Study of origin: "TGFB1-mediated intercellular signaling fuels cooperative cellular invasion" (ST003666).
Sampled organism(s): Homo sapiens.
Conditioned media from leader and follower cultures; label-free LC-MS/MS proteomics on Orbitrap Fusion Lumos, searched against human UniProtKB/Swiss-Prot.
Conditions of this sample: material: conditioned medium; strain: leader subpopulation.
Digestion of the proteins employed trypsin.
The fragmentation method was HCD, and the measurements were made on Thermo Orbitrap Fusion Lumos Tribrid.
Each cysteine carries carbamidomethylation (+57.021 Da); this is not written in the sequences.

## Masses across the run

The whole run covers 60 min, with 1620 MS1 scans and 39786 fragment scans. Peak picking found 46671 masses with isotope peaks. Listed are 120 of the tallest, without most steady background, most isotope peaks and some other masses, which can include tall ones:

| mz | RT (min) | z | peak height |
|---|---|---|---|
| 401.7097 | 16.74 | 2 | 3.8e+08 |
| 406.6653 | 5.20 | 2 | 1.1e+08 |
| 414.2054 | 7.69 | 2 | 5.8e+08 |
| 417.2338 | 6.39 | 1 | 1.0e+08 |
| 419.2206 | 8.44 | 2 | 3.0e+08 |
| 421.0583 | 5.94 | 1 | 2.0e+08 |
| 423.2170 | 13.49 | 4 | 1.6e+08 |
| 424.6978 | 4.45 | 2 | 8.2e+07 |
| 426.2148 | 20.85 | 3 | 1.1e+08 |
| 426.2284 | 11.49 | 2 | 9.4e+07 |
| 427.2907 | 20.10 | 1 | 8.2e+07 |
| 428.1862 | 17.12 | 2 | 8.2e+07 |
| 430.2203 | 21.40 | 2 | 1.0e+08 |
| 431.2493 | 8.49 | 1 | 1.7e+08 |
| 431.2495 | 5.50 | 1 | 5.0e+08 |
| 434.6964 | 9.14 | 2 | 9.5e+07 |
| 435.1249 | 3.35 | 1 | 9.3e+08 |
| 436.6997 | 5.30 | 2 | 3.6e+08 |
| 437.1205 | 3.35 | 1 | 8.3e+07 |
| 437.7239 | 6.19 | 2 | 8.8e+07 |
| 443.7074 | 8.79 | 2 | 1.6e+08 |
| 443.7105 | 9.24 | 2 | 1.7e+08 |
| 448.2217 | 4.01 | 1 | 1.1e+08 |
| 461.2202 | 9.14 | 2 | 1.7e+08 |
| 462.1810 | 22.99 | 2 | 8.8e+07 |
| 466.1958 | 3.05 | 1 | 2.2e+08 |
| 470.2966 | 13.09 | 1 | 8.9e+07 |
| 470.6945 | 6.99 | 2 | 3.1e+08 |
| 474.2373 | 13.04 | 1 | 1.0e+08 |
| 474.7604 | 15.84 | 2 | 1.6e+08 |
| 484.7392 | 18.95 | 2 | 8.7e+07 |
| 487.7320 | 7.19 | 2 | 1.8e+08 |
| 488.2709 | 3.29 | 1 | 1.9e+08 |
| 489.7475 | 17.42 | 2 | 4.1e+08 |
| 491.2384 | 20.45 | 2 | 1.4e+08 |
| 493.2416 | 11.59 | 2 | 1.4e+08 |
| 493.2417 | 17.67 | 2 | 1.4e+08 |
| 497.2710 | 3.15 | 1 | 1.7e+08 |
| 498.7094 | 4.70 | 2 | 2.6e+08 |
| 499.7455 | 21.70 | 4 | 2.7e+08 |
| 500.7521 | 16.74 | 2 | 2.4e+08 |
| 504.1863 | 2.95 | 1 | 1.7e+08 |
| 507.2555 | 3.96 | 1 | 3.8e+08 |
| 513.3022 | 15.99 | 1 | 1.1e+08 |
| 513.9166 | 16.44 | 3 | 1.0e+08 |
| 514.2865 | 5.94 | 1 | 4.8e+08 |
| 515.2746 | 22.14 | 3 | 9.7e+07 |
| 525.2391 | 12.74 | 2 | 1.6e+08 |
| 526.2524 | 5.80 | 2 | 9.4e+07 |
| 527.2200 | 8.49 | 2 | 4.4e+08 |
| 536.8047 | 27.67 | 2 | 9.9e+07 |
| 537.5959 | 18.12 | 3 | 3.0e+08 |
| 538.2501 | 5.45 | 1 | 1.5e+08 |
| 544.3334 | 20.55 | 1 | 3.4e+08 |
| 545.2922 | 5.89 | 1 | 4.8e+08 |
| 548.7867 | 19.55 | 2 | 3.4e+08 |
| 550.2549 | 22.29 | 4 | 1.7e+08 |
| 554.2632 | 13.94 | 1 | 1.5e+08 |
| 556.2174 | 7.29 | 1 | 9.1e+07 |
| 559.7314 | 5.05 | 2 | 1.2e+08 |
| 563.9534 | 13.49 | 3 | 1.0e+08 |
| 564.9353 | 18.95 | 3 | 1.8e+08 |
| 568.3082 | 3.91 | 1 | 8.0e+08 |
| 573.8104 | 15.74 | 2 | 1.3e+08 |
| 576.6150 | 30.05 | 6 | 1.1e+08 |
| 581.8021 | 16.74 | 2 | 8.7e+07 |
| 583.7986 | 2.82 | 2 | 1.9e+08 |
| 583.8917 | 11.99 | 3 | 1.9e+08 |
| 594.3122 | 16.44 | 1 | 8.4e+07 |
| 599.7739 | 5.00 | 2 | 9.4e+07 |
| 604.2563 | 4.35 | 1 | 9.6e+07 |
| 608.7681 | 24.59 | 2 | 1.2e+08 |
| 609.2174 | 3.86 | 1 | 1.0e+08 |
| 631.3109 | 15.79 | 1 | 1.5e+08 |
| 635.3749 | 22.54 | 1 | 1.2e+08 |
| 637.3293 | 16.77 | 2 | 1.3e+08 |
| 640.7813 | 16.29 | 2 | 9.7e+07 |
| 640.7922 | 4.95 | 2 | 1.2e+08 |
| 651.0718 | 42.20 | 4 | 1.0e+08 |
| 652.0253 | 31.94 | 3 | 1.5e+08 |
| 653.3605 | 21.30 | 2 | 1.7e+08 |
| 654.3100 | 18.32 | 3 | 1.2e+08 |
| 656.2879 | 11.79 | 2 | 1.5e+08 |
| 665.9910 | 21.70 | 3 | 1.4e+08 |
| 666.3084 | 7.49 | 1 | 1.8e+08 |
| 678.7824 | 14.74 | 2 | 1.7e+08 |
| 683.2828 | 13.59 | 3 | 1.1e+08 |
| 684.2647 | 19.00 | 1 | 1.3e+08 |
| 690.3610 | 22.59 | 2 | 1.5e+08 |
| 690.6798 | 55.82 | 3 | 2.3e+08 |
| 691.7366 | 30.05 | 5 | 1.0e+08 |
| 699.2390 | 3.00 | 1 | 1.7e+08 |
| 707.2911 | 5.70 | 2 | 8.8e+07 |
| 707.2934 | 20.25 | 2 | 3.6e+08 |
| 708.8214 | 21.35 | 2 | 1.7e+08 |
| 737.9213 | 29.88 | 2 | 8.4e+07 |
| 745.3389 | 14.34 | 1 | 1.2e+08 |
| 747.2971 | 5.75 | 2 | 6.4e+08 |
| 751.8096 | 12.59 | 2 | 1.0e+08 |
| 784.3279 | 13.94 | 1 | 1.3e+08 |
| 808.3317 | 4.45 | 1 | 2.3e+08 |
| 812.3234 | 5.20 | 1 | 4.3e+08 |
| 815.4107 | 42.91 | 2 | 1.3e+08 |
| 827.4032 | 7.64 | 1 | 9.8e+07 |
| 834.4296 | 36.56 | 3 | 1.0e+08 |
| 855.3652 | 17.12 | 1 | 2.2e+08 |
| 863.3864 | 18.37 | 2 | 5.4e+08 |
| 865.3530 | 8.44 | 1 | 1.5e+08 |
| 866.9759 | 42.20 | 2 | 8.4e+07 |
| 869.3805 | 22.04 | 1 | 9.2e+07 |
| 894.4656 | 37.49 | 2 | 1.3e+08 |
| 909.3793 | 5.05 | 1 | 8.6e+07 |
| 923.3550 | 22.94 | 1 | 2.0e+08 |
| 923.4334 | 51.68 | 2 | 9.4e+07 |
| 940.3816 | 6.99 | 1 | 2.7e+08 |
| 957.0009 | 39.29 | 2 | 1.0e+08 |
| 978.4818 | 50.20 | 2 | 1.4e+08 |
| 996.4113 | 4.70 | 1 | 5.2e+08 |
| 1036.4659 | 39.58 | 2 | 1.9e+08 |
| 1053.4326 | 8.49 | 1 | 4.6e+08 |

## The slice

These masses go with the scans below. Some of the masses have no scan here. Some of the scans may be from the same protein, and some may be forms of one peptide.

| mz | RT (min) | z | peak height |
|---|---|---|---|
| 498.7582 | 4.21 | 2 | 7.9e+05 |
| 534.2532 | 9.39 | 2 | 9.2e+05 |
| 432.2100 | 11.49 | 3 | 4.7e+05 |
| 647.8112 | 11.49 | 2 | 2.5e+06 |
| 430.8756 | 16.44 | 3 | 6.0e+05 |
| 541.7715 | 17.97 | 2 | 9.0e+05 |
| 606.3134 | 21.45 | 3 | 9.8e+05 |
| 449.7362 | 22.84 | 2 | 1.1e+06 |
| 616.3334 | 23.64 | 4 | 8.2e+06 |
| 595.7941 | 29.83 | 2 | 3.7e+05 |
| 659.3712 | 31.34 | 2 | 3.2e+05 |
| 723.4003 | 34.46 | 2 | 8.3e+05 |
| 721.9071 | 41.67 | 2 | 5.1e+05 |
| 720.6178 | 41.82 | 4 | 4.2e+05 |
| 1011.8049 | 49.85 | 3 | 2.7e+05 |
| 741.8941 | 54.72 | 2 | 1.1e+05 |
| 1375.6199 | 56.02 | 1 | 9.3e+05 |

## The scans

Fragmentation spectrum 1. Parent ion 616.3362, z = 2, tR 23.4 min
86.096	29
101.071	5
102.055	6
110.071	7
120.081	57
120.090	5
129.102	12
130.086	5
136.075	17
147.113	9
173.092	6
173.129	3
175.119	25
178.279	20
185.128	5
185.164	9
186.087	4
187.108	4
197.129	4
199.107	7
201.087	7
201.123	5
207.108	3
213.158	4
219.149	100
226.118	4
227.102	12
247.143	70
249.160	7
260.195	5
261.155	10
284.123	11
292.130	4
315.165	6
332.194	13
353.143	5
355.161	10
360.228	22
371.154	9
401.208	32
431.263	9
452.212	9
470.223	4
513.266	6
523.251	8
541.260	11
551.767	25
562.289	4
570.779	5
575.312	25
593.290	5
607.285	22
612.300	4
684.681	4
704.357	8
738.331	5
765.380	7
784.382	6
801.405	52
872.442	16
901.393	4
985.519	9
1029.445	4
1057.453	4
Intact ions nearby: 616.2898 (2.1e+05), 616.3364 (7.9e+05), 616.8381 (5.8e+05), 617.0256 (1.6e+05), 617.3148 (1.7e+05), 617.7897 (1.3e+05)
Annotation: {"147.11": "y1", "261.16": "y2", "332.19": "y3", "575.31": "y6", "704.36": "y7", "401.21": "y8++", "872.44": "y9", "985.52": "y10", "247.14": "b2", "360.23": "b3", "431.26": "b4", "801.41": "b8", "129.10": "y1-H2O", "130.09": "y1-NH3", "315.17": "y3-NH3", "784.38": "y8-NH3", "219.15": "a2", "185.13": "int(LA)", "185.16": "int(VL-CO)", "186.09": "int(AN)", "187.11": "int(SV)", "199.11": "int(PE-CO)", "213.16": "int(VL)", "227.10": "int(PE)", "284.12": "int(PEG)", "355.16": "int(APEG)", "371.15": "int(PEGS)", "470.22": "int(PEGSV)", "541.26": "int(PEGSVA)", "86.10": "imm(L/I)", "102.06": "imm(E)", "120.08": "imm(F)"}
Call: FVLAPEGSVANK, 0.99

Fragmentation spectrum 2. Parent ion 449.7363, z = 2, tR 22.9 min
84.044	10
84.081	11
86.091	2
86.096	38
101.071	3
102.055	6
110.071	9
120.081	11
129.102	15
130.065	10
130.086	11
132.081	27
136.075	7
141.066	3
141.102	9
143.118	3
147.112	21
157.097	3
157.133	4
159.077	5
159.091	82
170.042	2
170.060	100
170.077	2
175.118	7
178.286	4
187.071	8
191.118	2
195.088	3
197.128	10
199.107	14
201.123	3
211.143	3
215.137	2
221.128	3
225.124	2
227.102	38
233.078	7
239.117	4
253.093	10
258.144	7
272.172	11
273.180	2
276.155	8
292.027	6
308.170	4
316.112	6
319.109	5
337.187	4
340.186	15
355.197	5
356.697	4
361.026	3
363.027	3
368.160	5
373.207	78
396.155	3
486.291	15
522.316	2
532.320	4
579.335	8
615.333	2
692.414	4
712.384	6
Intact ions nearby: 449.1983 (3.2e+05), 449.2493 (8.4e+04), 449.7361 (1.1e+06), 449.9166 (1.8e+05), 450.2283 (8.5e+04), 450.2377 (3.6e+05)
Annotation: {"147.11": "y1", "276.16": "y2", "373.21": "y3", "486.29": "y4", "615.33": "y5", "308.17": "y5++", "712.38": "y6", "356.70": "y6++", "129.10": "y1-H2O", "130.09": "y1-NH3", "258.14": "y2-H2O", "355.20": "y3-H2O", "340.19": "int(PEL)", "84.04": "imm(E-H2O)", "84.08": "imm(K-NH3)", "86.10": "imm(L/I)", "102.06": "imm(E)", "159.09": "imm(W)"}
Call: WPELPEK, 0.99

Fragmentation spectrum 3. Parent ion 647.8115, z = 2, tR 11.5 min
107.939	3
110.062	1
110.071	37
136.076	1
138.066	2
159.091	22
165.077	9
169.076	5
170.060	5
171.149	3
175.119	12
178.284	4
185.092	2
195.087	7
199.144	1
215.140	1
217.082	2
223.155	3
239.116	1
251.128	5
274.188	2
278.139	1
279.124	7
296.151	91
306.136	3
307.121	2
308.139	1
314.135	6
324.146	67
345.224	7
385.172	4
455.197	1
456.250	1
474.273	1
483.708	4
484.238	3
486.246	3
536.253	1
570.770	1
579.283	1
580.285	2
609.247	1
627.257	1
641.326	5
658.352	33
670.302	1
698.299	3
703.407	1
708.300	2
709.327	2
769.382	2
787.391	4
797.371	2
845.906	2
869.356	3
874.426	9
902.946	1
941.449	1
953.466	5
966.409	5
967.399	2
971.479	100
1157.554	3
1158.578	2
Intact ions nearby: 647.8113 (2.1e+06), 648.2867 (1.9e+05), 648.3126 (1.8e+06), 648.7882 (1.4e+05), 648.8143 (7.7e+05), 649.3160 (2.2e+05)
Annotation: {"175.12": "y1", "274.19": "y2", "345.22": "y3", "658.35": "y6", "787.39": "y7", "874.43": "y8", "971.48": "y9", "486.25": "y9++", "1157.55": "y10", "579.28": "y10++", "324.15": "b2", "641.33": "y6-NH3", "769.38": "y7-H2O", "953.47": "y9-H2O", "570.77": "y10-NH3++", "306.14": "b2-H2O", "296.15": "a2", "185.09": "int(PS)", "217.08": "int(SE)", "314.14": "int(PSE)", "385.17": "int(PSEA)", "484.24": "int(PSEAV)", "110.07": "imm(H)", "159.09": "imm(W)"}
Call: HWPSEPSEAVR, 0.99

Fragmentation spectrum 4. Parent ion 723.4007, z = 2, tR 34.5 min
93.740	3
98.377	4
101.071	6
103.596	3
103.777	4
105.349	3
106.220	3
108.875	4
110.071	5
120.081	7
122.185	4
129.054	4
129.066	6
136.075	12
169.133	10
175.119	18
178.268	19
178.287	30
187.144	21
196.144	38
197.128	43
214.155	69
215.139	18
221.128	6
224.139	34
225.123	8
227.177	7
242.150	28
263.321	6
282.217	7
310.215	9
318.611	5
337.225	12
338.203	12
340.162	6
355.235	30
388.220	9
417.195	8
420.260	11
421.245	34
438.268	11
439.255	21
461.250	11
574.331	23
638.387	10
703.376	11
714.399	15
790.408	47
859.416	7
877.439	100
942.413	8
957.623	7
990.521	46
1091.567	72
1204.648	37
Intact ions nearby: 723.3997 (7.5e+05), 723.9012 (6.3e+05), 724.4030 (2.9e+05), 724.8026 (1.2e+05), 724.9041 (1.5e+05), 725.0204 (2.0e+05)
Annotation: {"175.12": "y1", "461.25": "y4", "574.33": "y5", "703.38": "y6", "790.41": "y7", "877.44": "y8", "990.52": "y9", "1091.57": "y10", "1204.65": "y11", "242.15": "b2", "355.24": "b3", "859.42": "y8-H2O", "224.14": "b2-H2O", "225.12": "b2-NH3", "337.23": "b3-H2O", "338.20": "b3-NH3", "438.27": "b4-H2O", "439.26": "b4-NH3", "638.39": "b6-H2O", "101.07": "a1", "214.16": "a2", "714.40": "parent-H2O++", "187.14": "int(LT-CO)", "197.13": "int(LT-H2O)", "215.14": "int(LT)", "227.18": "int(LL)", "417.20": "int(LSSE)"}
Call: QLLTLSSELSQAR, 0.99

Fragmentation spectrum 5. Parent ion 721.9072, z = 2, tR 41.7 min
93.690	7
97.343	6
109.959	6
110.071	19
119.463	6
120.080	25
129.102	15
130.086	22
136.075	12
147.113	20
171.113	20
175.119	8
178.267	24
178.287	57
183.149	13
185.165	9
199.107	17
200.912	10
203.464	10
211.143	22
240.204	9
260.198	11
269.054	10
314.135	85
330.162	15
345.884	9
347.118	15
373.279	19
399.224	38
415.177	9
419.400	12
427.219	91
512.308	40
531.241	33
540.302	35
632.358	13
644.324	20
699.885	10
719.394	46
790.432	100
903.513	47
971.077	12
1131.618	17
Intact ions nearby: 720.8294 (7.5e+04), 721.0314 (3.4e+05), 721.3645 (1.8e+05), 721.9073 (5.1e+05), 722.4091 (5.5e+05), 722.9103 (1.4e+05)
Annotation: {"147.11": "y1", "260.20": "y2", "373.28": "y3", "632.36": "y6", "719.39": "y7", "790.43": "y8", "903.51": "y9", "1131.62": "y11", "211.14": "b2", "427.22": "b4", "540.30": "b5", "129.10": "y1-H2O", "130.09": "y1-NH3", "183.15": "a2", "399.22": "a4", "512.31": "a5", "171.11": "int(PT-CO)", "199.11": "int(PT)", "314.14": "int(PTD)", "347.12": "int(SSGD)"}
Call: IPTDLIASSGDIIK, 0.99

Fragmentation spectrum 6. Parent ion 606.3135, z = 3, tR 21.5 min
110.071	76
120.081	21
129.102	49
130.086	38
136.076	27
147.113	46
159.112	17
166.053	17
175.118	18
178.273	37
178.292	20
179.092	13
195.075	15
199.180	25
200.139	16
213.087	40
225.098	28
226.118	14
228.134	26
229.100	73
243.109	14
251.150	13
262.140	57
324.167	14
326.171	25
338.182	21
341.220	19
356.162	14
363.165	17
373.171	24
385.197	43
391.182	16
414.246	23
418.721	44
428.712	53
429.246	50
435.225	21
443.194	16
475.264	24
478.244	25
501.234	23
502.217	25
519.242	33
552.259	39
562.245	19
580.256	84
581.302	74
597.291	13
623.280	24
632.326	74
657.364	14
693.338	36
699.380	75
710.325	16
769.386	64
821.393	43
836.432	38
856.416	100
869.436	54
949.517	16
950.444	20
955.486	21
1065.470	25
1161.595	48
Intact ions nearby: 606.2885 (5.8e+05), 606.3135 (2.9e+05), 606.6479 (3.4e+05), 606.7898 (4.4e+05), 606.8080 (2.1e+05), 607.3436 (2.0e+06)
Annotation: {"175.12": "y1", "414.25": "y4", "699.38": "y7", "836.43": "y8", "418.72": "y8++", "949.52": "y9", "475.26": "y9++", "1161.60": "y11", "581.30": "y11++", "228.13": "b2", "338.18": "b3-H2O", "693.34": "b13-H2O++", "200.14": "a2", "326.17": "int(PDI)", "110.07": "imm(H)"}
Call: LNQNSVPDIHGVEAPAR, 0.90

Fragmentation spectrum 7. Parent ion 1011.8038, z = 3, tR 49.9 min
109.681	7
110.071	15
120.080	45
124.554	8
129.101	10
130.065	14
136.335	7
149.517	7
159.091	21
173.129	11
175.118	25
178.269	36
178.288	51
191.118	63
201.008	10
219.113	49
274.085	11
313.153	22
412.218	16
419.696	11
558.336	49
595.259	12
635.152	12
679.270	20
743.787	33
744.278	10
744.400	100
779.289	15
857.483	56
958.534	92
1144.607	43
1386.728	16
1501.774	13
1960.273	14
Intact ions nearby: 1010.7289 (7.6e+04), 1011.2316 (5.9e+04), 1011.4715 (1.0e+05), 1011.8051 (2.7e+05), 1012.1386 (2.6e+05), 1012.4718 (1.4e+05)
Annotation: nothing assigned
Call: not identified

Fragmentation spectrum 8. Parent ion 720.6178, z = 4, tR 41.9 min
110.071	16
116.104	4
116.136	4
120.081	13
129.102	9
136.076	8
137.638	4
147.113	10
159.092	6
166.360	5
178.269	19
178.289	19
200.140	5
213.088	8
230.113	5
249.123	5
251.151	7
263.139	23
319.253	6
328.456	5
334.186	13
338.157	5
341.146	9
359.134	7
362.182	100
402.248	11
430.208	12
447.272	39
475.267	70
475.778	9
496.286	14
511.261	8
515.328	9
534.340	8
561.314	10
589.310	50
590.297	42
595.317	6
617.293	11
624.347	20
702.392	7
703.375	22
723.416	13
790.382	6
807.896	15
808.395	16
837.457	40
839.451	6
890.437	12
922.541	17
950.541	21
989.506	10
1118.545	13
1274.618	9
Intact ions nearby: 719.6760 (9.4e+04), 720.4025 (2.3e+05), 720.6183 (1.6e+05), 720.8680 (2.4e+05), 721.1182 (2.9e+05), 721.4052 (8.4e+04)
Annotation: {"147.11": "y1", "595.32": "y5", "890.44": "y8", "989.51": "y9", "1118.55": "y10", "807.90": "y15++", "511.26": "b4", "624.35": "b5", "723.42": "b6", "837.46": "b7", "950.54": "b8", "475.78": "b8++", "129.10": "y1-H2O", "200.14": "y2-H2O", "341.15": "int(PDQ)", "110.07": "imm(H)", "120.08": "imm(F)", "808.40": "y15++ iso1"}
Call: RPQELVNLLSDPDQGVEVTGHFETAK, 0.90

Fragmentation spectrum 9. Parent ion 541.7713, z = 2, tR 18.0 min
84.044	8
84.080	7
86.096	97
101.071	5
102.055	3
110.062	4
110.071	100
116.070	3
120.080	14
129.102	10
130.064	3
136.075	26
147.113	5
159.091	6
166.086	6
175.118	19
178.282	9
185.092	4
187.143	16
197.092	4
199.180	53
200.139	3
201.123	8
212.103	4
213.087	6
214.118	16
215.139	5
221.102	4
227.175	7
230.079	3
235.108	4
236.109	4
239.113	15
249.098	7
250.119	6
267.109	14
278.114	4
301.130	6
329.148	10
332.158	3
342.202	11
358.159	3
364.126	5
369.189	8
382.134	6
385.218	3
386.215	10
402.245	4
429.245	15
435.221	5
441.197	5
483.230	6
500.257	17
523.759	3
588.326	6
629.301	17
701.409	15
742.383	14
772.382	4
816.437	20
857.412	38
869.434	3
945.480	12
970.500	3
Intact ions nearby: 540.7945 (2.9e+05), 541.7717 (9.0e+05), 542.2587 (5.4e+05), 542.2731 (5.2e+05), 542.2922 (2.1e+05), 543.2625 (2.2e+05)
Annotation: {"175.12": "y1", "402.25": "y3", "588.33": "y4", "701.41": "y5", "816.44": "y6", "945.48": "y7", "267.11": "b2", "382.13": "b3", "385.22": "y3-NH3", "249.10": "b2-H2O", "364.13": "b3-H2O", "239.11": "a2", "301.13": "int(WN)", "358.16": "int(EDI)", "84.04": "imm(E-H2O)", "86.10": "imm(L/I)", "102.06": "imm(E)", "110.07": "imm(H)", "159.09": "imm(W)"}
Call: HEDIWNIR, 0.99

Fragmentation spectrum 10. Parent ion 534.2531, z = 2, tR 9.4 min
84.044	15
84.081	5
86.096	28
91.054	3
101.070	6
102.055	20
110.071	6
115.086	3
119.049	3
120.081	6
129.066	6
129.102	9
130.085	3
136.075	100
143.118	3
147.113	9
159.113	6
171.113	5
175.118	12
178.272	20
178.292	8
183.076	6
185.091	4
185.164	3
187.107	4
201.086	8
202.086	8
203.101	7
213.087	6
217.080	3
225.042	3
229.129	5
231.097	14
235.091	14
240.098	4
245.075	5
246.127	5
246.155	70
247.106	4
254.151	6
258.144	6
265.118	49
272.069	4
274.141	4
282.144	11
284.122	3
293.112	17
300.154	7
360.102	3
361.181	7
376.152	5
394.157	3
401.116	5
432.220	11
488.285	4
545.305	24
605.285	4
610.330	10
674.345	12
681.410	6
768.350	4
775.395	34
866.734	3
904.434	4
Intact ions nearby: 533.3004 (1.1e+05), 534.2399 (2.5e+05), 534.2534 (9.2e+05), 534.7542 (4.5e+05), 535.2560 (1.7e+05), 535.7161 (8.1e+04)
Annotation: {"175.12": "y1", "246.16": "y2", "361.18": "y3", "432.22": "y4", "545.31": "y5", "674.35": "y6", "775.40": "y7", "904.43": "y8", "293.11": "b2", "394.16": "b3", "229.13": "y2-NH3", "376.15": "b3-H2O", "265.12": "a2", "203.10": "int(ET-CO)", "213.09": "int(ET-H2O)", "231.10": "int(ET)", "300.15": "int(LAD)", "84.04": "imm(E-H2O)", "86.10": "imm(L/I)", "102.06": "imm(E)", "136.08": "imm(Y)"}
Call: YETELADAR, 0.99

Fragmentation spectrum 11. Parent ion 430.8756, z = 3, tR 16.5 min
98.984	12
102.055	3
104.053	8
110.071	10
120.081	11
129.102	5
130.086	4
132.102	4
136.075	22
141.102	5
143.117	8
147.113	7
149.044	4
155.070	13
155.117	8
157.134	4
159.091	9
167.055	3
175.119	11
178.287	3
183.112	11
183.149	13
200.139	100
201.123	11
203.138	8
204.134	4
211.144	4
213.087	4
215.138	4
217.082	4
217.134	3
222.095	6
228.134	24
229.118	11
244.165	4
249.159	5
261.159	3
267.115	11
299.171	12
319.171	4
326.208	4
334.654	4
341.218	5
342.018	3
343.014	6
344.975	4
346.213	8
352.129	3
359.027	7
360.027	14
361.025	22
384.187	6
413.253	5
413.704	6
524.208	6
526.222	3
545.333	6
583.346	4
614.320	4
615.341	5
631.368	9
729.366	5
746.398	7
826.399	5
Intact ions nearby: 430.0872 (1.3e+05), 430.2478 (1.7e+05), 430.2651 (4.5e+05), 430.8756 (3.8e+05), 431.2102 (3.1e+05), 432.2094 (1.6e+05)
Annotation: {"147.11": "y1", "204.13": "y2", "614.32": "y6", "826.40": "y8", "413.70": "y8++", "352.13": "b3", "129.10": "y1-H2O", "130.09": "y1-NH3", "267.12": "a2", "104.05": "imm(M)", "110.07": "imm(H)", "136.08": "imm(Y)"}
Call: MYGLPDSSHVGK, 0.80

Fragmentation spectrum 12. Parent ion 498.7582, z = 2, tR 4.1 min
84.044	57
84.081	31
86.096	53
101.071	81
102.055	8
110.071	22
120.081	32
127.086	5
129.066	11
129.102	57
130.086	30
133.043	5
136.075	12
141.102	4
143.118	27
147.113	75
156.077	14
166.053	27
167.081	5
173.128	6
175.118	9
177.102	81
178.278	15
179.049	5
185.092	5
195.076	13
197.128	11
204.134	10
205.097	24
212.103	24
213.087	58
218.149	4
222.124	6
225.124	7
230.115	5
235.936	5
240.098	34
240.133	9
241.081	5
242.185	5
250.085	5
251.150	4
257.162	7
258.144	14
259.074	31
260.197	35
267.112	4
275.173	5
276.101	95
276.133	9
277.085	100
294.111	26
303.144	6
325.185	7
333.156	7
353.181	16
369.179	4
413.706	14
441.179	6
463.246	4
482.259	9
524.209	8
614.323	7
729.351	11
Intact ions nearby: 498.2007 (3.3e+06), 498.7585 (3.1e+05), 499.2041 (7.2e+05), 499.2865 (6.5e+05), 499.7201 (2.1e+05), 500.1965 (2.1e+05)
Annotation: {"147.11": "y1", "204.13": "y2", "614.32": "y6", "729.35": "y7", "413.71": "y8++", "129.10": "y1-H2O", "130.09": "y1-NH3", "143.12": "a2", "84.08": "imm(K-NH3)", "86.10": "imm(L/I)", "110.07": "imm(H)"}
Call: GLPDSSHVGK, 0.85

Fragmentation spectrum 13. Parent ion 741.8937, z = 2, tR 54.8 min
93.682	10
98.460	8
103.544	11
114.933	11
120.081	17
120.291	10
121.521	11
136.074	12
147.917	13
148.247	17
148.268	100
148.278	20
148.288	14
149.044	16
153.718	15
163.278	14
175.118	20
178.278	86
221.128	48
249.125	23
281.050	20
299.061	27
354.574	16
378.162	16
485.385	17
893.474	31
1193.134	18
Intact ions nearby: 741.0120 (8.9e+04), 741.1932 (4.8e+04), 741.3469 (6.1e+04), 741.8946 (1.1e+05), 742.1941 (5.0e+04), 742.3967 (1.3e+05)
Annotation: {"175.12": "y1", "893.47": "y7", "249.13": "b2", "378.16": "b3", "221.13": "a2", "120.08": "imm(F)", "136.07": "imm(Y)"}
Call: TFELVYEELLAR, 0.65

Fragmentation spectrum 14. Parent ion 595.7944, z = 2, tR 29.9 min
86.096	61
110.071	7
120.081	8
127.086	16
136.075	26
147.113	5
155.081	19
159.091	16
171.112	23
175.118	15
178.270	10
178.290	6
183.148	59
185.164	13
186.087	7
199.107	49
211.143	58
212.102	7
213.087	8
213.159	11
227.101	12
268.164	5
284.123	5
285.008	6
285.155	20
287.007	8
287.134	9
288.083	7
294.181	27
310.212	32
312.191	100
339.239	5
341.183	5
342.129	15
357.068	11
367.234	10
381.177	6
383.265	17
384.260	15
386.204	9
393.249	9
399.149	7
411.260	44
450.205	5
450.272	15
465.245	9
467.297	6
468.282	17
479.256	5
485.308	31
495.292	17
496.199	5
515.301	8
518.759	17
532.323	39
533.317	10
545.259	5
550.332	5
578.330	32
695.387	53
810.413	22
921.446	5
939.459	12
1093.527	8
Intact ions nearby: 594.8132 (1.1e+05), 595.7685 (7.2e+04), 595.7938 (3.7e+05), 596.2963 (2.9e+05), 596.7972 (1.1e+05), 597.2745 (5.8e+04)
Annotation: {"175.12": "y1", "532.32": "y4", "695.39": "y5", "810.41": "y6", "939.46": "y7", "518.76": "y8++", "1093.53": "y9", "155.08": "b2", "381.18": "b4", "496.20": "b5", "515.30": "y4-NH3", "921.45": "y7-H2O", "127.09": "a2", "284.12": "int(GPE)", "342.13": "int(PED)", "399.15": "int(GPED)", "86.10": "imm(L/I)", "120.08": "imm(F)", "136.08": "imm(Y)"}
Call: PGPEDYPLFR, 0.99

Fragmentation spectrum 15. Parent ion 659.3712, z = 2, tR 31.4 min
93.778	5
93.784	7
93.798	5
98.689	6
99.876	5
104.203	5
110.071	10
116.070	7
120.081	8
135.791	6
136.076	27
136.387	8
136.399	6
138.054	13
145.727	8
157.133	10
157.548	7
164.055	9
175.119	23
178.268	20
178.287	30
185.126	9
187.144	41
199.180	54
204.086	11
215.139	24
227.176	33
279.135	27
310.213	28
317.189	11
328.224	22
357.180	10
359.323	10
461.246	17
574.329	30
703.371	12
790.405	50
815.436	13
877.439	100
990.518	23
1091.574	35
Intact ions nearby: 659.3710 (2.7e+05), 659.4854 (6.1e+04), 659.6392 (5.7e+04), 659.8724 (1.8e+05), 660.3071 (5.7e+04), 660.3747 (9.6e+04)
Compared with scan 4, the neutral mass is about 128.06 Da lighter. The peaks in common include that scan's y1, y4, y5, y6, y7, y8, y9 and y10. Moved by the same mass: that scan's b3 to 227.18 (b2 here).
Annotation: {"175.12": "y1", "461.25": "y4", "574.33": "y5", "703.37": "y6", "790.41": "y7", "877.44": "y8", "990.52": "y9", "1091.57": "y10", "227.18": "b2", "328.22": "b3", "310.21": "b3-H2O", "199.18": "a2", "187.14": "int(LT-CO)", "215.14": "int(LT)"}
Call: LLTLSSELSQAR, 0.99

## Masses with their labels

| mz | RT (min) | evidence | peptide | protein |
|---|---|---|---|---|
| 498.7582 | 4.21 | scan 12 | GLPDSSHVGK | DAG1 |
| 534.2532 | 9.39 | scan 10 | YETELADAR | LMNB1 |
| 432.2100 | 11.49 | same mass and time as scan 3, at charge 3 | HWPSEPSEAVR | DAG1 |
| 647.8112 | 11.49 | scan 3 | HWPSEPSEAVR | DAG1 |
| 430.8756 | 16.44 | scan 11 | MYGLPDSSHVGK (uncertain) | DAG1, if the peptide is right |
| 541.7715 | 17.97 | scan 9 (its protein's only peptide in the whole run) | HEDIWNIR | RNASE4 (rests on one peptide) |
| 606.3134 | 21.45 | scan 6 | LNQNSVPDIHGVEAPAR | DAG1 |
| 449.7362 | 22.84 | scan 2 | WPELPEK | MMP2 |
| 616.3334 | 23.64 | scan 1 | FVLAPEGSVANK | G3BP1 |
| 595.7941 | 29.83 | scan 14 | PGPEDYPLFR | COL5A1 |
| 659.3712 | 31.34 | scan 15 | LLTLSSELSQAR | EZR |
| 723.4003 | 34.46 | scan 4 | QLLTLSSELSQAR | EZR |
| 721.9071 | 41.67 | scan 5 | IPTDLIASSGDIIK | DAG1 |
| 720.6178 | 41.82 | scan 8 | RPQELVNLLSDPDQGVEVTGHFETAK | ITIH4 of Bos taurus, a contaminant |
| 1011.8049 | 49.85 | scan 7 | unlabelled | - |
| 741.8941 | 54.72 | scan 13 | TFELVYEELLAR (uncertain) | ITIH4 of Bos taurus, a contaminant, if the peptide is right |
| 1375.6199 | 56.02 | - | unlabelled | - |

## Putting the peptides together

- Scans 3, 5, 6 and 12: 4 peptides of Dystroglycan 1 (DAG1, Q14118). These scans cover residues 30-40, 82-95, 266-282 and 563-572 of its 895 residues. Scan 11 may belong here too.
- Scans 4 and 15: 2 peptides of Ezrin (EZR, P15311). These scans cover residues 530-542 of its 586 residues.